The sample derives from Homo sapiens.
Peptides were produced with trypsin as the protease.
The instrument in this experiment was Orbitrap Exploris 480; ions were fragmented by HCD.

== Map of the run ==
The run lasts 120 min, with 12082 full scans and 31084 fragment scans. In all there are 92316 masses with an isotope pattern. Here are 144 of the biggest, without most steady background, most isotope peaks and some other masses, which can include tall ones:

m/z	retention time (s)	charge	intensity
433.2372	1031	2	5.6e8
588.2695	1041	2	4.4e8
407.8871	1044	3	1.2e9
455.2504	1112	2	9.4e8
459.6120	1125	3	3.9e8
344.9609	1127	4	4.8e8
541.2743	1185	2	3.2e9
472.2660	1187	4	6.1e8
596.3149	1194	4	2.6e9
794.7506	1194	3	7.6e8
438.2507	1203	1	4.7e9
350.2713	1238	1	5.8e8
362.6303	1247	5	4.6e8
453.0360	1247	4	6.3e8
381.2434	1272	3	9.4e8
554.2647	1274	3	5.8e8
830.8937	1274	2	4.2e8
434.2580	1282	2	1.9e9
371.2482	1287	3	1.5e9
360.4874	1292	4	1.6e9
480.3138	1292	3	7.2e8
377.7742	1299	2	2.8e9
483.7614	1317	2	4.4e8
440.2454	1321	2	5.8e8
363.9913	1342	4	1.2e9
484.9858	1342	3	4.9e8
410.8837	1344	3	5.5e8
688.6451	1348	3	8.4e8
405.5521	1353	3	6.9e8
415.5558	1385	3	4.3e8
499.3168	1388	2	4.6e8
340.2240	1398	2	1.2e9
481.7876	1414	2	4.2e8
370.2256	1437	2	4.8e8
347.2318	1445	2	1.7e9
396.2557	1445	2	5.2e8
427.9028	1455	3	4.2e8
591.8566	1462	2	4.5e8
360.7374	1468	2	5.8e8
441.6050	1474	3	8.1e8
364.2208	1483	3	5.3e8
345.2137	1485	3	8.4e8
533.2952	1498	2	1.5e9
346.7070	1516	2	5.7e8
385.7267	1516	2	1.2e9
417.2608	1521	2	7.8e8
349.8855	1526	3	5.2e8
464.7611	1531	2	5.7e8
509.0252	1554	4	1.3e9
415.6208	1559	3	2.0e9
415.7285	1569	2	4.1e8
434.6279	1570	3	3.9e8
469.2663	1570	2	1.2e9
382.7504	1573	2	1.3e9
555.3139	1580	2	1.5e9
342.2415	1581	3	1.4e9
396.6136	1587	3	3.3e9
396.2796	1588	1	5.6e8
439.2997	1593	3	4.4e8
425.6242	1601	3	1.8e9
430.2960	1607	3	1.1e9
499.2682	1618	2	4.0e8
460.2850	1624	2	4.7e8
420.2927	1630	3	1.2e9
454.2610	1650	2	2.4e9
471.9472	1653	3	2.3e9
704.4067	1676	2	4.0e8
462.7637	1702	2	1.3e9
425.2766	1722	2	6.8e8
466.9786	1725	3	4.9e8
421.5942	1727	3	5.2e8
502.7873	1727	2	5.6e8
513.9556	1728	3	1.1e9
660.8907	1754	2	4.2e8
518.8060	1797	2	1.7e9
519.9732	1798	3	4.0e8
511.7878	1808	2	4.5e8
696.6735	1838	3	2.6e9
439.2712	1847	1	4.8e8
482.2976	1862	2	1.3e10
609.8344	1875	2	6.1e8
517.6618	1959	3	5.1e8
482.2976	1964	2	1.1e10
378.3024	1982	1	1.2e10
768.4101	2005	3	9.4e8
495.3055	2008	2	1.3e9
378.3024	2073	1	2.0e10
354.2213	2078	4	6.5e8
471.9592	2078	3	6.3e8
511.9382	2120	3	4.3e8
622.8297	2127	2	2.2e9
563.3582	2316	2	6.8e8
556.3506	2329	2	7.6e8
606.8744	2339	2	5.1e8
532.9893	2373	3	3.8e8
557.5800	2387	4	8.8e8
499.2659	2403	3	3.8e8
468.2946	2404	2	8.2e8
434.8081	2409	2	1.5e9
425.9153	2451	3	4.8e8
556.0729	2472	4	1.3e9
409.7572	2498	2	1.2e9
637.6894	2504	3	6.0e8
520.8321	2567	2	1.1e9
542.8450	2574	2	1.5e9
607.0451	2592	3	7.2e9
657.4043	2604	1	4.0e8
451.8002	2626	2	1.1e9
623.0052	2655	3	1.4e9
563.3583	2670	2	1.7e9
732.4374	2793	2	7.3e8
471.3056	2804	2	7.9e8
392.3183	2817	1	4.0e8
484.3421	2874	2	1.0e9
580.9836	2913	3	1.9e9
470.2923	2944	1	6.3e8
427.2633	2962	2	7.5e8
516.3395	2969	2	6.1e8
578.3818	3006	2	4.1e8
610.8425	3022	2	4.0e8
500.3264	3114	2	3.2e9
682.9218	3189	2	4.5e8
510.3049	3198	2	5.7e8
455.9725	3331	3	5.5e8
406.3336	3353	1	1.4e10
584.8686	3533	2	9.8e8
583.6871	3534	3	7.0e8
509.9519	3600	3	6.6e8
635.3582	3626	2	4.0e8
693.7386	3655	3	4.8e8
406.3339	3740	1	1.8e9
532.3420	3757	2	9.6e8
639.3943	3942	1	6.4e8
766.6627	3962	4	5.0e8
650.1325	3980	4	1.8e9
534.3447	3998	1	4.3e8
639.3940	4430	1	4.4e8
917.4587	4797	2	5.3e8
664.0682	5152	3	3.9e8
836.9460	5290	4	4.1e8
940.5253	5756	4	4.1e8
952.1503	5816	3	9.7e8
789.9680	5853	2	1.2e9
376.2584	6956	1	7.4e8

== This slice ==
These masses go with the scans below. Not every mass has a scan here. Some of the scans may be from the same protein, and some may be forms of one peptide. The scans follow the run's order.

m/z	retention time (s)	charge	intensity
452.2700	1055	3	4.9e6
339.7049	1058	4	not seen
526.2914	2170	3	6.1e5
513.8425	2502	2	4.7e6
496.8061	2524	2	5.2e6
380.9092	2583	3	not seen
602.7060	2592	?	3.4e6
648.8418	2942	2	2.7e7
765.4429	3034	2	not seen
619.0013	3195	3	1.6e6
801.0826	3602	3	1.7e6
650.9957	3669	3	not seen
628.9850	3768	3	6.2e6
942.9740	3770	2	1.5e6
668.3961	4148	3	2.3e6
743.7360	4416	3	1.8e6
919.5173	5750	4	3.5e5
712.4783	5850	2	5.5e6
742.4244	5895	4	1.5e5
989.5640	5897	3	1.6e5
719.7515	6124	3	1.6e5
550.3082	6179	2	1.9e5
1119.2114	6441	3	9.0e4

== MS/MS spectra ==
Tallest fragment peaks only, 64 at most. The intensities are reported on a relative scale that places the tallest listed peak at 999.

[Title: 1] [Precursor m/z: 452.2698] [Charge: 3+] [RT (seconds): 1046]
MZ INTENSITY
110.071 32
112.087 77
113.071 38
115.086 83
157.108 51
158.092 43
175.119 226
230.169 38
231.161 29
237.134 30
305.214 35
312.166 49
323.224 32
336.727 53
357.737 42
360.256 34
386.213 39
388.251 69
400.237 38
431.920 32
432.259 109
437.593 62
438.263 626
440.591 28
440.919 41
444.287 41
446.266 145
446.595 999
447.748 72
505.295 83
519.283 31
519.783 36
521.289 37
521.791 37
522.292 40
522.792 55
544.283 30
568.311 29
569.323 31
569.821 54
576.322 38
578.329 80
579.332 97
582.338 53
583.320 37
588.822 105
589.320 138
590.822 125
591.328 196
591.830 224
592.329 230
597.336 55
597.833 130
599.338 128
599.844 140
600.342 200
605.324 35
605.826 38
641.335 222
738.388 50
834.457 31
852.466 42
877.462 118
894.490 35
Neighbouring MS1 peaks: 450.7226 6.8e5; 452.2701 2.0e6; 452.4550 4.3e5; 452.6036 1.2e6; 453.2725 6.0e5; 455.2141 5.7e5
What each peak is:
112.087	Imm-R-NH3
157.108	y1-H2O+
158.092	y1-NH3+
175.119	y1+
231.161	b1++
305.214	tag ion
312.166	y3-NH3+
357.737	b3++
386.213	y4+
446.266	p-H2O+++
446.595	p-NH3+++
447.748	y9++
505.295	b7-NH3++
544.283	y6+
582.338	b9-NH3++
641.335	y7+
877.462	y9-NH3+
894.490	y9+
Candidate: (tmtpro)-RPRPGTGPGR
Posterior probability: 99%
Could also be: n/a
From: Prolargin (PRELP, P51888)

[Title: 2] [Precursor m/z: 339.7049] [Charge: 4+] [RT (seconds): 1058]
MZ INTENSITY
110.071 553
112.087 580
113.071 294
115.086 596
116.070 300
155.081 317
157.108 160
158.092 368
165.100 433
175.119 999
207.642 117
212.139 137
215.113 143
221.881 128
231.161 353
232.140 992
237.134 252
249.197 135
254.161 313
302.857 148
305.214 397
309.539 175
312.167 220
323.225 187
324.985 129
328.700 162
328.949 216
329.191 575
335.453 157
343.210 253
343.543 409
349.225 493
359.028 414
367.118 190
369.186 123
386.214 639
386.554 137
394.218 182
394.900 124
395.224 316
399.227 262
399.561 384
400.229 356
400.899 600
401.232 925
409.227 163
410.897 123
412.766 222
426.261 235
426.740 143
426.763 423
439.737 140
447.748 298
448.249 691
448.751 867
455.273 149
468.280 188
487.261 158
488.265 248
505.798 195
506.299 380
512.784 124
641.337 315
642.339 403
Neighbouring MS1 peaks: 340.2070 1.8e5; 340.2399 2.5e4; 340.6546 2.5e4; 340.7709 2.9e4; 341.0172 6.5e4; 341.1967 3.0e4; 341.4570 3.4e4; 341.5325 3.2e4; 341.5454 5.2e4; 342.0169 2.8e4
What each peak is:
112.087	Imm-R-NH3
157.108	y1-H2O+
158.092	y1-NH3+
165.100	y3++
175.119	y1+
215.113	y2-NH3+
231.161	b1++
232.140	y2+
305.214	tag ion
312.167	y3-NH3+
329.191	y3+
349.225	b3-NH3++
369.186	y4-NH3+
386.214	y4+
426.261	b5-NH3++
426.763	b5-NH3++ M+1
447.748	y9++
448.249	y9++ M+1
487.261	y5+
641.337	y7+
642.339	y7+ M+1
Candidate: (tmtpro)-RPRPGTGPGR at M+1
Posterior probability: 99%
Could also be: n/a
From: Prolargin (PRELP, P51888)

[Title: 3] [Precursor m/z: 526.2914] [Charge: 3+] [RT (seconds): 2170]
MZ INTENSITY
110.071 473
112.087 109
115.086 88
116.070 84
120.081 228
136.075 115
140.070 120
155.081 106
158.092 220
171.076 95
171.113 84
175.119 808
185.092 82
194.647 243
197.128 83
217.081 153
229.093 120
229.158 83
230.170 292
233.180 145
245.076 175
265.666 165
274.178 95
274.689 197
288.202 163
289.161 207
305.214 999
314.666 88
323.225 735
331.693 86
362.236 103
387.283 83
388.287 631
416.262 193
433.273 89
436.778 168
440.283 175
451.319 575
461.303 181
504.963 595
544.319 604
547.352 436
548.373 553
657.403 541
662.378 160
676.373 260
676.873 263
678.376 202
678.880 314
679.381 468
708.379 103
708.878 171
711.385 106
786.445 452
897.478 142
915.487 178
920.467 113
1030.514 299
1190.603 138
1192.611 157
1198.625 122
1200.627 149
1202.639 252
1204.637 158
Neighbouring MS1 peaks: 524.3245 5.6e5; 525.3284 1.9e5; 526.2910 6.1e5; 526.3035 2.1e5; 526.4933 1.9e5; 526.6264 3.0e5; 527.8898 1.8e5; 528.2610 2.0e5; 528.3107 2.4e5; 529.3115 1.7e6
What each peak is:
112.087	Imm-R-NH3
158.092	y1-NH3+
175.119	y1+
265.666	b2-NH3++
274.178	b2++
288.202	y2+
305.214	tag ion
331.693	b3++
416.262	y3+
544.319	y4+
547.352	b2+
657.403	y5+
662.378	b3+
786.445	y6+
897.478	y7-H2O+
915.487	y7+
920.467	b5+
1030.514	y8+
Candidate: NK(tmtpro)DEEIQQLR
Posterior probability: 99%
Could also be: n/a
From: Unconventional myosin-XVIIIa (MYO18A, Q92614)

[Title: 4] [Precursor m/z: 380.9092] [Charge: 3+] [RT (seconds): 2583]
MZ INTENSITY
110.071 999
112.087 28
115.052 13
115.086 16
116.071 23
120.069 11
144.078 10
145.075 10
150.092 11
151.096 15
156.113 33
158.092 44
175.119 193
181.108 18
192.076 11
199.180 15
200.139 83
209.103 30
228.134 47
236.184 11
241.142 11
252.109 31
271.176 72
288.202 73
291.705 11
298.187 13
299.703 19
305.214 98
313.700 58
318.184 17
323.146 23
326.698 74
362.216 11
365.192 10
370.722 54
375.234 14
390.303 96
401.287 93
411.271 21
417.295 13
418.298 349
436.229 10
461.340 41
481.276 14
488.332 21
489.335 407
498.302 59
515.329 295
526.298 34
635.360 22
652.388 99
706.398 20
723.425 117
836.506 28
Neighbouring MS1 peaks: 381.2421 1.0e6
What each peak is:
110.071	Imm-H
112.087	Imm-R-NH3
158.092	y1-NH3+
175.119	y1+
181.108	int(AH-CO)
200.139	int(NI-CO)
209.103	int(AH)
228.134	int(NI)
252.109	int(HN)
271.176	y2-NH3+
288.202	y2+
305.214	tag ion
313.700	b3++
318.184	y5-NH3++
323.146	int(AHN)
326.698	y5++
362.216	y6++
365.192	int(HNI)
370.722	b4++
375.234	p-NH3+++
390.303	a1+
401.287	y3+
418.298	b1+
436.229	int(AHNI)
461.340	a2+
489.335	b2+
498.302	y4-NH3+
515.329	y4+
635.360	y5-NH3+
652.388	y5+
706.398	y6-NH3+
723.425	y6+
Candidate: (tmtpro)-LAHNILR
Posterior probability: 99%
Could also be: n/a
From: Prolargin (PRELP, P51888)

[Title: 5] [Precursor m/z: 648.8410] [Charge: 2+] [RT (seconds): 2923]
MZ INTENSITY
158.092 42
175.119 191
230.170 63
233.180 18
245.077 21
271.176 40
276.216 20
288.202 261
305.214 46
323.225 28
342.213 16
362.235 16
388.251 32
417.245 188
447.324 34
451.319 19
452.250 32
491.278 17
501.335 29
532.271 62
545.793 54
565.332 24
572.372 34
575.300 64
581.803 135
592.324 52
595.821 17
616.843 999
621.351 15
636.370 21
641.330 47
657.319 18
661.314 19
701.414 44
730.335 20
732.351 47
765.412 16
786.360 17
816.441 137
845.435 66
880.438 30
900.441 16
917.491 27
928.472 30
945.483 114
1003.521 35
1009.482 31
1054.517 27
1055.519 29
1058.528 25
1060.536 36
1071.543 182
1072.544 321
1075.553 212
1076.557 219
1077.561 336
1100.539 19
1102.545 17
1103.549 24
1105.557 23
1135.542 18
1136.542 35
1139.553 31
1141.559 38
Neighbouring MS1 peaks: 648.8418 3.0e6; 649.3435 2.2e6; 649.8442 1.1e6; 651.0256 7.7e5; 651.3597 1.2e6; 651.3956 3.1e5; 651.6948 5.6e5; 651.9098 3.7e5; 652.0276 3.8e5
What each peak is:
158.092	y1-NH3+
175.119	y1+
271.176	y2-NH3+
288.202	y2+
305.214	tag ion
417.245	y3+
452.250	b1+
501.335	b2-CH4SO+
532.271	y4+
565.332	b2+
572.372	b3-CH4SO+
616.843	p-CH4SO++
636.370	b3+
661.314	y5+
701.414	b4-CH4SO+
732.351	y6+
765.412	b4+
816.441	b5-CH4SO+
845.435	y7+
880.438	b5+
945.483	b6-CH4SO+
1009.482	b6+
Candidate: (tmtpro)-M(ox)LAEDELR
Posterior probability: 99%
Could also be: n/a
From: ADP-ribosylation factor 1 (ARF1, P84077) (or a close relative)

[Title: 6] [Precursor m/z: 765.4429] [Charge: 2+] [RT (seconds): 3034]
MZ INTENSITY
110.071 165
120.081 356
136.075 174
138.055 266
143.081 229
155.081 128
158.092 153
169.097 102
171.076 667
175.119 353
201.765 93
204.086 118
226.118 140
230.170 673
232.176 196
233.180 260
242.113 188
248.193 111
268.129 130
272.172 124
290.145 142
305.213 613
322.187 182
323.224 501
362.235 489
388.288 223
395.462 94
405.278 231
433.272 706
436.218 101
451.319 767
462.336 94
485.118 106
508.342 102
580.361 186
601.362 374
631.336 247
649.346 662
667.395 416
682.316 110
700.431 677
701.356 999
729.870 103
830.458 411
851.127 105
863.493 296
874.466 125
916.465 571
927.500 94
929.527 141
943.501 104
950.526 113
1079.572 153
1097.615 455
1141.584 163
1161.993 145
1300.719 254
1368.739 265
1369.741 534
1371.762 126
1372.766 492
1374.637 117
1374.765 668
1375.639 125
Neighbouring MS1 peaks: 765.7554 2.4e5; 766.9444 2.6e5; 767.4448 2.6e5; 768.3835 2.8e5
What each peak is:
136.075	Imm-Y
305.213	tag ion
362.235	b1+
405.278	a2+
433.272	b2+
451.319	y1+
580.361	y2+
601.362	b4+
667.395	y3+
700.431	b5+
830.458	y4+
863.493	b6+
929.527	y5+
950.526	b7+
1079.572	b8+
1097.615	y7+
Candidate: (tmtpro)-GAPAVYSEK(tmtpro)
Posterior probability: 99%
Could also be: n/a
From: Unconventional myosin-XVIIIa (MYO18A, Q92614)

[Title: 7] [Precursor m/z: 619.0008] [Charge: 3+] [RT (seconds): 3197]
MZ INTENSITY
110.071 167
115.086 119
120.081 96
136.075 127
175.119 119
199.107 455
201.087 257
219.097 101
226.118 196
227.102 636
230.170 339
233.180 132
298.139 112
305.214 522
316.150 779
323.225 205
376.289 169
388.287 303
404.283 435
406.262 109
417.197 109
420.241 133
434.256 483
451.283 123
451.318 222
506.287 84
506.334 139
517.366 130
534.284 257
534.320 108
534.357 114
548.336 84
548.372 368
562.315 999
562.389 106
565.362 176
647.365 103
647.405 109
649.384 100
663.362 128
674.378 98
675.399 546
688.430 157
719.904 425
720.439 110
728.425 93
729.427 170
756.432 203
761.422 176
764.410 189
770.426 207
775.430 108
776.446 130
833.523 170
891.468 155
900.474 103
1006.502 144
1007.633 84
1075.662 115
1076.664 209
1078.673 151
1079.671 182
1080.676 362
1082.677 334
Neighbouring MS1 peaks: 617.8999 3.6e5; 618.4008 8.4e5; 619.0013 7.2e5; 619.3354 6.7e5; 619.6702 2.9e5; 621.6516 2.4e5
What each peak is:
201.087	y2-H2O+
219.097	y2+
298.139	y3-H2O+
305.214	tag ion
316.150	y3+
406.262	a1+
417.197	y4+
434.256	b1+
534.320	a2+
562.315	b2+
647.405	a3+
649.384	int(DK(tmtpro)T)
663.362	int(N(deam)DK(tmtpro))
675.399	b3+
719.904	b7++
761.422	b8-H2O++
764.410	int(TN(deam)DK(tmtpro))
770.426	b8++
776.446	b4+
891.468	b5+
1006.502	b6+
Candidate: (tmtpro)-EQLTN(deam)DK(tmtpro)TPEA
Posterior probability: 99%
Could also be: n/a
From: Integrin alpha-8 (ITGA8, P53708)

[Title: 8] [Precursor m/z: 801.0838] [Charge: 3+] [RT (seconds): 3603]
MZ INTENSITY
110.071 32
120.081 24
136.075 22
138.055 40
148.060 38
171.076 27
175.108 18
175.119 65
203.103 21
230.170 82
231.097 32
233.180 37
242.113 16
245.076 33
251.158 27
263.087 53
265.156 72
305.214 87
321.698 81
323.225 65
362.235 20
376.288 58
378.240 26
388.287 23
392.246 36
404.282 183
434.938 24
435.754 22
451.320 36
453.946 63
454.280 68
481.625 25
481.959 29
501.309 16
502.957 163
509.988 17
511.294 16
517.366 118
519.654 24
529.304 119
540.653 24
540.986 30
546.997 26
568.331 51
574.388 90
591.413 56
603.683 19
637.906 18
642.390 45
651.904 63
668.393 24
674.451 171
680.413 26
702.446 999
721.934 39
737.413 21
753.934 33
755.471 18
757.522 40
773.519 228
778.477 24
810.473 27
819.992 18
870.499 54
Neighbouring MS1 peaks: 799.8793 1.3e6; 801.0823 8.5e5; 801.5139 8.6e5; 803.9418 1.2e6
What each peak is:
110.071	Imm-H
148.060	y1+
245.076	y2-H2O+
263.087	y2+
265.156	b2++
305.214	tag ion
321.698	b3++
378.240	b4++
392.246	b1+
435.754	b5++
501.309	a2+
511.294	b2-H2O+
529.304	b2+
642.390	b3+
651.904	b6++
680.413	b7++
753.934	b8++
755.471	b4+
810.473	b9++
870.499	b5+
Candidate: (tmtpro)-SHLIDK(tmtpro)GM(ox)LTSTTEDE
Posterior probability: 99%
Could also be: n/a
From: Phosphatidate cytidylyltransferase 2 (CDS2, O95674)

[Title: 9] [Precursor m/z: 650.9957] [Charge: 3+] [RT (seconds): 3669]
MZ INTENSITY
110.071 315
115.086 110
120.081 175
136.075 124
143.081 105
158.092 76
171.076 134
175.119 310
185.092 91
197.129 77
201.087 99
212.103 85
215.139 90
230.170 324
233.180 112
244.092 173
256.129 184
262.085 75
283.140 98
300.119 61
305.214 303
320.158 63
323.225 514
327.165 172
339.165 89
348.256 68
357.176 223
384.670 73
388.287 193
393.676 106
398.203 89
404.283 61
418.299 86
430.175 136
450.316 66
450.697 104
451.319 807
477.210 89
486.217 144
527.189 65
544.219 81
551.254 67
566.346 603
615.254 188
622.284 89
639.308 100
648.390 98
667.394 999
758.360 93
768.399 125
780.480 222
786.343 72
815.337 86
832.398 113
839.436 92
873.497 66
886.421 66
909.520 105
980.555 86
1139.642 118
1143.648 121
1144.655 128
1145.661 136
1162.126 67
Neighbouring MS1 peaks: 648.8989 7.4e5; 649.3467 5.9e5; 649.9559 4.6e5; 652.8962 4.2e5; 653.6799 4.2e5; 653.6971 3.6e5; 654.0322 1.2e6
What each peak is:
244.092	b2+
283.140	int(PNA)
305.214	tag ion
339.165	b3-H2O+
357.176	b3+
430.175	int(PNAM(ox))
451.319	y1+
544.219	int(PNAM(ox)N)
566.346	y2+
615.254	int(PNAM(ox)NA)
622.284	b6-NH3+
639.308	b6+
667.394	y3+
780.480	y4+
786.343	b7+
909.520	y5+
980.555	y6+
Candidate: QDLPNAM(ox)NAAEITDK(tmtpro)
Posterior probability: 99%
Could also be: n/a
From: ADP-ribosylation factor 1 (ARF1, P84077) (or a close relative)

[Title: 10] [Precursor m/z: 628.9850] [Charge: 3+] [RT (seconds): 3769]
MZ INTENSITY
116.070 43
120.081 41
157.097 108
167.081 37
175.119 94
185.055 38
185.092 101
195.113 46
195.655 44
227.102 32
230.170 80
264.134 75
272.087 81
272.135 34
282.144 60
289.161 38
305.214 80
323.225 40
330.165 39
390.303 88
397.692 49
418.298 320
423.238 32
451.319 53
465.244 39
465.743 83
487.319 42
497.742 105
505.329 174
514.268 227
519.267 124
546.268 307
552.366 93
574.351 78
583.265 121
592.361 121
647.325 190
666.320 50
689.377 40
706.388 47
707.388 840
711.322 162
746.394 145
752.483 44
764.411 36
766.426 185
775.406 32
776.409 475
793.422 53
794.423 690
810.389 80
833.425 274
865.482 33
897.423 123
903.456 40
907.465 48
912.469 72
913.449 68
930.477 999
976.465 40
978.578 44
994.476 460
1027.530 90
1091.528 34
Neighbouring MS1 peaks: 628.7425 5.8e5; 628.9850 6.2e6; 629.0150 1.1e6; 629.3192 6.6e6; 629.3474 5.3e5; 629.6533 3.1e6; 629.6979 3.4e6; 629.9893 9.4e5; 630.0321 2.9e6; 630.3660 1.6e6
What each peak is:
120.081	Imm-F
157.097	int(SP-CO)
167.081	int(SP-H2O)
175.119	y1+
185.092	int(SP)
195.113	int(PP)
264.134	int(SPP-H2O)
272.135	y2-NH3+
282.144	int(SPP)
289.161	y2+
305.214	tag ion
390.303	a1+
418.298	b1+
465.743	y8-CH4SO++
487.319	b2-H2O+
497.742	y8++
505.329	b2+
514.268	y9-CH4SO++
519.267	y4-CH4SO+
546.268	y9++
574.351	b3-H2O+
583.265	y4+
592.361	b3+
647.325	y5-CH4SO+
689.377	b4-H2O+
707.388	b4+
711.322	y5+
746.394	y6-CH4SO+
766.426	a5+
776.409	b5-H2O+
794.423	b5+
810.389	y6+
833.425	y7-CH4SO+
897.423	y7+
930.477	y8-CH4SO+
976.465	y8-H2O+
994.476	y8+
1027.530	y9-CH4SO+
1091.528	y9+
Candidate: (tmtpro)-ISSDSPPSVQFM(ox)NR
Posterior probability: 99%
Could also be: n/a
From: C-X-C motif chemokine 16 (CXCL16, Q9H2A7)

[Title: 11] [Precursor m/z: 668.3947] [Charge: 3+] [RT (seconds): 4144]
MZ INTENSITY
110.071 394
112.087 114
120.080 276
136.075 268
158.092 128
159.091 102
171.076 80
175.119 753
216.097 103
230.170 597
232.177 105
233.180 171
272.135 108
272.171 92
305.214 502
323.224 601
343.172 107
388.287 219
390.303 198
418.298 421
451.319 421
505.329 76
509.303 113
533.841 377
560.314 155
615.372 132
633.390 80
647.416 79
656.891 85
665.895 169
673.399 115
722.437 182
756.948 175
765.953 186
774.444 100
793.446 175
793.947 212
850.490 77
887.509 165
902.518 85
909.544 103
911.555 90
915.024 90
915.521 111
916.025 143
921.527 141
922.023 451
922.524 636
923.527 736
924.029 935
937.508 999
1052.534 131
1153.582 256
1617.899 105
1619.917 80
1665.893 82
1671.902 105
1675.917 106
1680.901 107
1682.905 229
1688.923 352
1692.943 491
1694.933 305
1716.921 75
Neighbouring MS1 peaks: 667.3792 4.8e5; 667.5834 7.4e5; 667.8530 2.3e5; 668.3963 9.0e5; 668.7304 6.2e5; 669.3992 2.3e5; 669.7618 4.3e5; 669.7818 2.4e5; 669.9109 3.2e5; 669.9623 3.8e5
What each peak is:
112.087	Imm-R-NH3
136.075	Imm-Y
158.092	y1-NH3+
175.119	y1+
272.135	y2-NH3+
305.214	tag ion
343.172	y3-NH3+
390.303	a1+
418.298	b1+
533.841	b4++
560.314	y5+
615.372	b5++
656.891	b6-H2O++
665.895	b6++
673.399	y6+
722.437	b7++
756.948	b8-H2O++
765.953	b8++
774.444	y7+
793.446	y11++
793.947	y11++ M+1
937.508	y8+
1052.534	y9+
1153.582	y10+
Candidate: (tmtpro)-IK(tmtpro)TDYTLSIANR
Posterior probability: 99%
Could also be: n/a
From: Serpin B12 (SERPINB12, Q96P63)

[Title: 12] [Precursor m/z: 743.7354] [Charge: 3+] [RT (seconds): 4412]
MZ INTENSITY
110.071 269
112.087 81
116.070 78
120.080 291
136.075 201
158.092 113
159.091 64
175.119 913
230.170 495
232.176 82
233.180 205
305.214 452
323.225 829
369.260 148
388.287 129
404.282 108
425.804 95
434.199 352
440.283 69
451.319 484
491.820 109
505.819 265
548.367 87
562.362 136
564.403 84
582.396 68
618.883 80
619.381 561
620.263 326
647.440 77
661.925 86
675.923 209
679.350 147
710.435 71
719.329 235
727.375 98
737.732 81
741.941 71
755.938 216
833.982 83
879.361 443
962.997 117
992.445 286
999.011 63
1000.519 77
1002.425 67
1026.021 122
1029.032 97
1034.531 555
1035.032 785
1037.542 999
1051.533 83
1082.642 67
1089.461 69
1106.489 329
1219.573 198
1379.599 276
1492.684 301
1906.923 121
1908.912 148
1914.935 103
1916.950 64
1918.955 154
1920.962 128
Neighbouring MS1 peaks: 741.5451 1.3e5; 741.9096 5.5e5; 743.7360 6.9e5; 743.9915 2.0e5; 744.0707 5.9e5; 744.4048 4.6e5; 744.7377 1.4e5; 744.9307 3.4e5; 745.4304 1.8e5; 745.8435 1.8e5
What each peak is:
112.087	Imm-R-NH3
158.092	y1-NH3+
175.119	y1+
305.214	tag ion
369.260	b1++
425.804	b2++
434.199	y4+
505.819	b3++
562.362	b4++
619.381	b5++
620.263	y6+
675.923	b6++
719.329	y7+
737.732	p-H2O+++
755.938	b7++
833.982	b9++
879.361	y8+
992.445	y9+
1089.461	y10-NH3+
1106.489	y10+
1219.573	y11+
1379.599	y12+
1492.684	y13+
Candidate: (tmtpro)-K(tmtpro)LC(cam)LNIC(cam)VGESGDR
Posterior probability: 99%
Could also be: n/a
From: Large ribosomal subunit protein uL5 (RPL11, P62913)

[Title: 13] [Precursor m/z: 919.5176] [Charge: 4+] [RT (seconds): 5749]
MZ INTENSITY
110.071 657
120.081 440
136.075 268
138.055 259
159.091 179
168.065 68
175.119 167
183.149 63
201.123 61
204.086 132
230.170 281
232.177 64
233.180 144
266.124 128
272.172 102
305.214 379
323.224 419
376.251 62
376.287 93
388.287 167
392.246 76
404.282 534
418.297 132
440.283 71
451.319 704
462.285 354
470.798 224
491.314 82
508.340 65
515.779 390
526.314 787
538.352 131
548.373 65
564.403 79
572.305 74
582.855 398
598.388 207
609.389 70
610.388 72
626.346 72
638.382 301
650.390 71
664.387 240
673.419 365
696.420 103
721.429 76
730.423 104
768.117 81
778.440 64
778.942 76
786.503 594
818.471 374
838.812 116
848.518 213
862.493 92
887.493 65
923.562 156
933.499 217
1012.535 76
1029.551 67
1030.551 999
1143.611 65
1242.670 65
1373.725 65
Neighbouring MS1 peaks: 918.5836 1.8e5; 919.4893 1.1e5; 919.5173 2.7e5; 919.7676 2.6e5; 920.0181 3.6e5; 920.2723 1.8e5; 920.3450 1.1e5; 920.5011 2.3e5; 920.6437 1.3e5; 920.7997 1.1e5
What each peak is:
110.071	Imm-H
120.081	Imm-F
136.075	Imm-Y
266.124	int(HQ)
305.214	tag ion
376.287	a1+
404.282	b1+
451.319	y1+
462.285	b6++
515.779	y6++
526.314	b7++
582.855	b8++
598.388	y2+
664.387	b9++
673.419	b4+
730.423	b14+++
768.117	b15+++
778.440	b11++
778.942	b11++ M+1
786.503	b5+
818.471	y4+
923.562	b6+
933.499	y5+
1030.551	y6+
1373.725	y9+
Candidate: (tmtpro)-VPTAIHQLYLDSNK(tmtpro)IETIPN(deam)GYFK(tmtpro)
Posterior probability: 99%
Could also be: n/a
From: Prolargin (PRELP, P51888)

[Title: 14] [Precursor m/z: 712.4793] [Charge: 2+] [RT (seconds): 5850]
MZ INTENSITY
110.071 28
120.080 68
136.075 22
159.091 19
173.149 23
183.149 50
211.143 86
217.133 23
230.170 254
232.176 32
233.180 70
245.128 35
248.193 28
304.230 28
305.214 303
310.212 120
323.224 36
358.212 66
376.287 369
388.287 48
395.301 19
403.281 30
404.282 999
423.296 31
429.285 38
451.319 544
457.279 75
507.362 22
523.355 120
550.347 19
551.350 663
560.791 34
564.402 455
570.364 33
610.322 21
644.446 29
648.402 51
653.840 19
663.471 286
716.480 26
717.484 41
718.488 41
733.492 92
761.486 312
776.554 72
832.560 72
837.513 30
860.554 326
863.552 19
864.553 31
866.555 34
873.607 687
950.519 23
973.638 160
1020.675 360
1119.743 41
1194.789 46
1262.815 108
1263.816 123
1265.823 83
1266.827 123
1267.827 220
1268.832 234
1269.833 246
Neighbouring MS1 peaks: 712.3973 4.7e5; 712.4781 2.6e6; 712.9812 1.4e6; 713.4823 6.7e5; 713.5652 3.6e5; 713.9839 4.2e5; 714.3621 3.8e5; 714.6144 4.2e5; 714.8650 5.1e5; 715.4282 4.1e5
What each peak is:
120.080	Imm-F
183.149	int(PL-CO)
211.143	int(PL)
217.133	int(FP-CO)
245.128	int(FP)
305.214	tag ion
310.212	int(PLV)
358.212	int(FPL)
376.287	a1+
404.282	b1+
423.296	int(PLVI)
451.319	y1+
457.279	int(FPLV)
523.355	a2+
551.350	b2+
564.402	y2+
648.402	b3+
663.471	y3+
733.492	a4+
761.486	b4+
776.554	y4+
832.560	a5+
860.554	b5+
873.607	y5+
973.638	b6+
1020.675	y6+
Candidate: (tmtpro)-VFPLVIK(tmtpro)
Posterior probability: 99%
Could also be: n/a
From: Integrin alpha-8 (ITGA8, P53708)

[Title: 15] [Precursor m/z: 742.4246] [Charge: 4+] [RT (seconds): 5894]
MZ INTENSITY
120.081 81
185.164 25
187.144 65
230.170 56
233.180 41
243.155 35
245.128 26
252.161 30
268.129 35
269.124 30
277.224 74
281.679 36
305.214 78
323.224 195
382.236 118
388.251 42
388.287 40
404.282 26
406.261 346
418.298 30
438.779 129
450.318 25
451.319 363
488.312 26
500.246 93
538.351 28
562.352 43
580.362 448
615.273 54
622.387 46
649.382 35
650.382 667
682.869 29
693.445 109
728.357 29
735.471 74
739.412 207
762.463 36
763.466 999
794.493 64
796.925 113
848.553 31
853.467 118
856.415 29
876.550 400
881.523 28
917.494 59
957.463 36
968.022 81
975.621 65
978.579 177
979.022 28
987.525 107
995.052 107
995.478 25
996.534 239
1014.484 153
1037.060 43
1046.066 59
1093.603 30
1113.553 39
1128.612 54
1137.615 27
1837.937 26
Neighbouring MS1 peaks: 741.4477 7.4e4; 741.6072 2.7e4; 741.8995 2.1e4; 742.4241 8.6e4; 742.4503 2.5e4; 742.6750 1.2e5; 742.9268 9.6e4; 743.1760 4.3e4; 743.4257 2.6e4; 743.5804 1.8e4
What each peak is:
120.081	Imm-F
245.128	int(PF)
281.679	y2-H2O++
305.214	tag ion
406.261	b1+
451.319	y1+
500.246	int(DLRD)
562.352	y2-H2O+
580.362	y2+
622.387	a3+
650.382	b3+
682.869	y9++
693.445	y3+
735.471	a4+
739.412	y10++
763.466	b4+
794.493	y4+
796.925	y11++
848.553	a5+
853.467	y12++
876.550	b5+
881.523	y5+
917.494	y13++
968.022	y14++
975.621	b6+
978.579	y6+
987.525	y15-H2O++
995.052	b15++
996.534	y15++
1037.060	y16-H2O++
1046.066	y16++
1093.603	y7+
1128.612	b18-H2O++
1137.615	b18++
Candidate: (tmtpro)-TPFLLVGTQIDLRDDPSTIEK(tmtpro)
Posterior probability: 99%
Could also be: n/a
From: Cell division control protein 42 homolog (CDC42, P60953)

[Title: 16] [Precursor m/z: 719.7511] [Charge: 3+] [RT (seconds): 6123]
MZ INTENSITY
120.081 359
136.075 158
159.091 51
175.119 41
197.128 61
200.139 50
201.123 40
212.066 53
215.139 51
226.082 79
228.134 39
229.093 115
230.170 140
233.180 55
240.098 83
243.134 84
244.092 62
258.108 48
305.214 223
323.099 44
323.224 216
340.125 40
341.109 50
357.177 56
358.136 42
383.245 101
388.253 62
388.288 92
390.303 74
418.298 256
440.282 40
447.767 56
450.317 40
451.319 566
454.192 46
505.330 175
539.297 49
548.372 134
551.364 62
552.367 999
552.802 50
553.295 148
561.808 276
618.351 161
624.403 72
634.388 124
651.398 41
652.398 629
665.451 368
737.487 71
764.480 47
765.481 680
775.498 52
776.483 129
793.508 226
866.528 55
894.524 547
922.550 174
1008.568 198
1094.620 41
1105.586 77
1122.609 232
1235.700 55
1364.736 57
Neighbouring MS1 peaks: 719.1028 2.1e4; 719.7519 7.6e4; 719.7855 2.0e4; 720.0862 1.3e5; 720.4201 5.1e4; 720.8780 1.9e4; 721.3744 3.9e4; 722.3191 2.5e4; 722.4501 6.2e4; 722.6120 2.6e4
What each peak is:
120.081	Imm-F
197.128	int(LT-H2O)
200.139	int(NL-CO)
215.139	int(LT)
226.082	int(EN-H2O)
228.134	int(NL)
229.093	int(NN)
240.098	int(EQ-H2O)
243.134	int(LE)
244.092	int(EN)
258.108	int(EQ)
305.214	tag ion
340.125	int(ENN-H2O)
357.177	int(LEN)
358.136	int(ENN)
388.253	y4-H2O++
390.303	a1+
418.298	b1+
451.319	y1+
505.330	b2+
552.367	y2+
624.403	a3+
634.388	b3-H2O+
652.398	b3+
665.451	y3+
737.487	a4+
765.481	b4+
775.498	y4-H2O+
776.483	y4-NH3+
793.508	y4+
866.528	a5+
894.524	b5+
922.550	y5+
1008.568	b6+
1094.620	a7+
1105.586	b7-NH3+
1122.609	b7+
1235.700	b8+
1364.736	b9+
Candidate: (tmtpro)-ISFLENNLEQLTK(tmtpro)
Posterior probability: 99%
Could also be: n/a
From: Kinesin-1 heavy chain (KIF5B, P33176) (or a close relative)

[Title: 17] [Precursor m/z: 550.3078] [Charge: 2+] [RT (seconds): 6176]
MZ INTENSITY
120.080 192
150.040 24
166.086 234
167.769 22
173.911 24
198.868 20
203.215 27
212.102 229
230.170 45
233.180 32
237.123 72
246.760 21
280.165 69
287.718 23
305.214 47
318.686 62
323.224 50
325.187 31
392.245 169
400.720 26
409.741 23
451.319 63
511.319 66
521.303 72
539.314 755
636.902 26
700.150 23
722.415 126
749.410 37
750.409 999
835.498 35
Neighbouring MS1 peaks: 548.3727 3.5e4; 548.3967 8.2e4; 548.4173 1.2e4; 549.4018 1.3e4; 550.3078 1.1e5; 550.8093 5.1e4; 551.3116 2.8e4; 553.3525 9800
What each peak is:
120.080	Imm-F
166.086	y1+
212.102	int(PN)
237.123	y2+
305.214	tag ion
325.187	int(PNL)
392.245	b1+
511.319	a2+
521.303	b2-H2O+
539.314	b2+
722.415	a4+
750.409	b4+
Candidate: (tmtpro)-SFPNLAF
Posterior probability: 95%
Could also be: n/a
From: Prolargin (PRELP, P51888)

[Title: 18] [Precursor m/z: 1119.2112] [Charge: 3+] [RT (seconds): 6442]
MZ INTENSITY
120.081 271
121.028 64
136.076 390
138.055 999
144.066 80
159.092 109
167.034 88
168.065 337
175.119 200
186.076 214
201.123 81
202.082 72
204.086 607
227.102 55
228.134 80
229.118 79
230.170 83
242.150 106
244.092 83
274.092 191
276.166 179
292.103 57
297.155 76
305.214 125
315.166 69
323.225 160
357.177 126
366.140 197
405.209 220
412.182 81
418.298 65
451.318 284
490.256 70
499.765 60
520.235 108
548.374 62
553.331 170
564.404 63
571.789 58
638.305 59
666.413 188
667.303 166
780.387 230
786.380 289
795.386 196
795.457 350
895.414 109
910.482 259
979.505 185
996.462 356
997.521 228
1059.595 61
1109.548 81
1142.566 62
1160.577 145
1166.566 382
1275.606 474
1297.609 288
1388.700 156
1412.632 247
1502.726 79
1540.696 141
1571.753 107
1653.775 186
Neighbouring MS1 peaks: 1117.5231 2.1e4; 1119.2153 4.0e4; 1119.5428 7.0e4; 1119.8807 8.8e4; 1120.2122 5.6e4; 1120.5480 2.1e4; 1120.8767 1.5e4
What each peak is:
120.081	Imm-F
136.076	Imm-Y
175.119	y1+
201.123	int(SI)
202.082	int(NS)
228.134	int(LN)
229.118	int(DL)
242.150	int(LQ)
244.092	int(QD)
276.166	y2+
297.155	int(LNS-H2O)
305.214	tag ion
315.166	int(LNS)
357.177	int(LQD)
405.209	y3+
520.235	y4+
553.331	b2+
666.413	b3+
667.303	y5+
780.387	y6+
795.457	b4+
895.414	y7+
910.482	b5+
979.505	b6-H2O+
996.462	y8+
997.521	b6+
1109.548	y9+
1142.566	b7-H2O+
1160.577	b7+
1166.566	y10+
1275.606	b8+
1297.609	y11+
1388.700	b9+
1412.632	y12+
1502.726	b10+
1540.696	y13+
1571.753	b11-H2O+
1653.775	y14+
Candidate: (tmtpro)-FTLEDSYDLNSILQDMGITDIFDETR
Posterior probability: 99%
Could also be: n/a
From: Serpin B12 (SERPINB12, Q96P63)

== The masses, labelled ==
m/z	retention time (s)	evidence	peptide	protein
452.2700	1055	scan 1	(tmtpro)-RPRPGTGPGR	PRELP
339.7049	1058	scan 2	(tmtpro)-RPRPGTGPGR at M+1	PRELP
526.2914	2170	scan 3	NK(tmtpro)DEEIQQLR	MYO18A
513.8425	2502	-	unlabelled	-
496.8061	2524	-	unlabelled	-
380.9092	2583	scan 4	(tmtpro)-LAHNILR	PRELP
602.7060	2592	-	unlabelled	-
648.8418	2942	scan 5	(tmtpro)-M(ox)LAEDELR	ARF1 (or a close relative)
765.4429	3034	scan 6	(tmtpro)-GAPAVYSEK(tmtpro)	MYO18A
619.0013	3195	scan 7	(tmtpro)-EQLTN(deam)DK(tmtpro)TPEA	ITGA8
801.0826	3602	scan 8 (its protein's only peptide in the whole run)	(tmtpro)-SHLIDK(tmtpro)GM(ox)LTSTTEDE	CDS2 (rests on one peptide)
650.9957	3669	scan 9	QDLPNAM(ox)NAAEITDK(tmtpro)	ARF1 (or a close relative)
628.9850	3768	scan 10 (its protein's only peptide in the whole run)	(tmtpro)-ISSDSPPSVQFM(ox)NR	CXCL16 (rests on one peptide)
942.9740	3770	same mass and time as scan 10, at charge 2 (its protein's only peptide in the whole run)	(tmtpro)-ISSDSPPSVQFM(ox)NR	CXCL16 (rests on one peptide)
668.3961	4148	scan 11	(tmtpro)-IK(tmtpro)TDYTLSIANR	SERPINB12
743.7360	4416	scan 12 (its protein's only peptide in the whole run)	(tmtpro)-K(tmtpro)LC(cam)LNIC(cam)VGESGDR	RPL11 (rests on one peptide)
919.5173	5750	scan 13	(tmtpro)-VPTAIHQLYLDSNK(tmtpro)IETIPN(deam)GYFK(tmtpro)	PRELP
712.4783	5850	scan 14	(tmtpro)-VFPLVIK(tmtpro)	ITGA8
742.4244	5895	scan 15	(tmtpro)-TPFLLVGTQIDLRDDPSTIEK(tmtpro)	CDC42
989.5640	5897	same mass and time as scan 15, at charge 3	(tmtpro)-TPFLLVGTQIDLRDDPSTIEK(tmtpro)	CDC42
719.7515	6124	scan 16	(tmtpro)-ISFLENNLEQLTK(tmtpro)	KIF5B (or a close relative)
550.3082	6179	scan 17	(tmtpro)-SFPNLAF	PRELP
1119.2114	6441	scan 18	(tmtpro)-FTLEDSYDLNSILQDMGITDIFDETR	SERPINB12

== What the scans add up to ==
- Scans 1, 2, 4, 13 and 17: 4 peptides of Prolargin (PRELP, P51888). These scans cover residues 25-34, 228-234 and 240-270 of its 382 residues.
- Scans 3 and 6: 2 peptides of Unconventional myosin-XVIIIa (MYO18A, Q92614). These scans cover residues 449-457 and 1258-1267 of its 2054 residues.
- Scans 5 and 9: 2 peptides of ADP-ribosylation factor 1 (ARF1, P84077). These scans cover residues 110-117 and 128-142 of its 181 residues. Each could also come from a close relative.
- Scans 7 and 14: 2 peptides of Integrin alpha-8 (ITGA8, P53708). These scans cover residues 567-573 and 1053-1063 of its 1063 residues.
- Scans 11 and 18: 2 peptides of Serpin B12 (SERPINB12, Q96P63). These scans cover residues 106-117 and 302-327 of its 405 residues.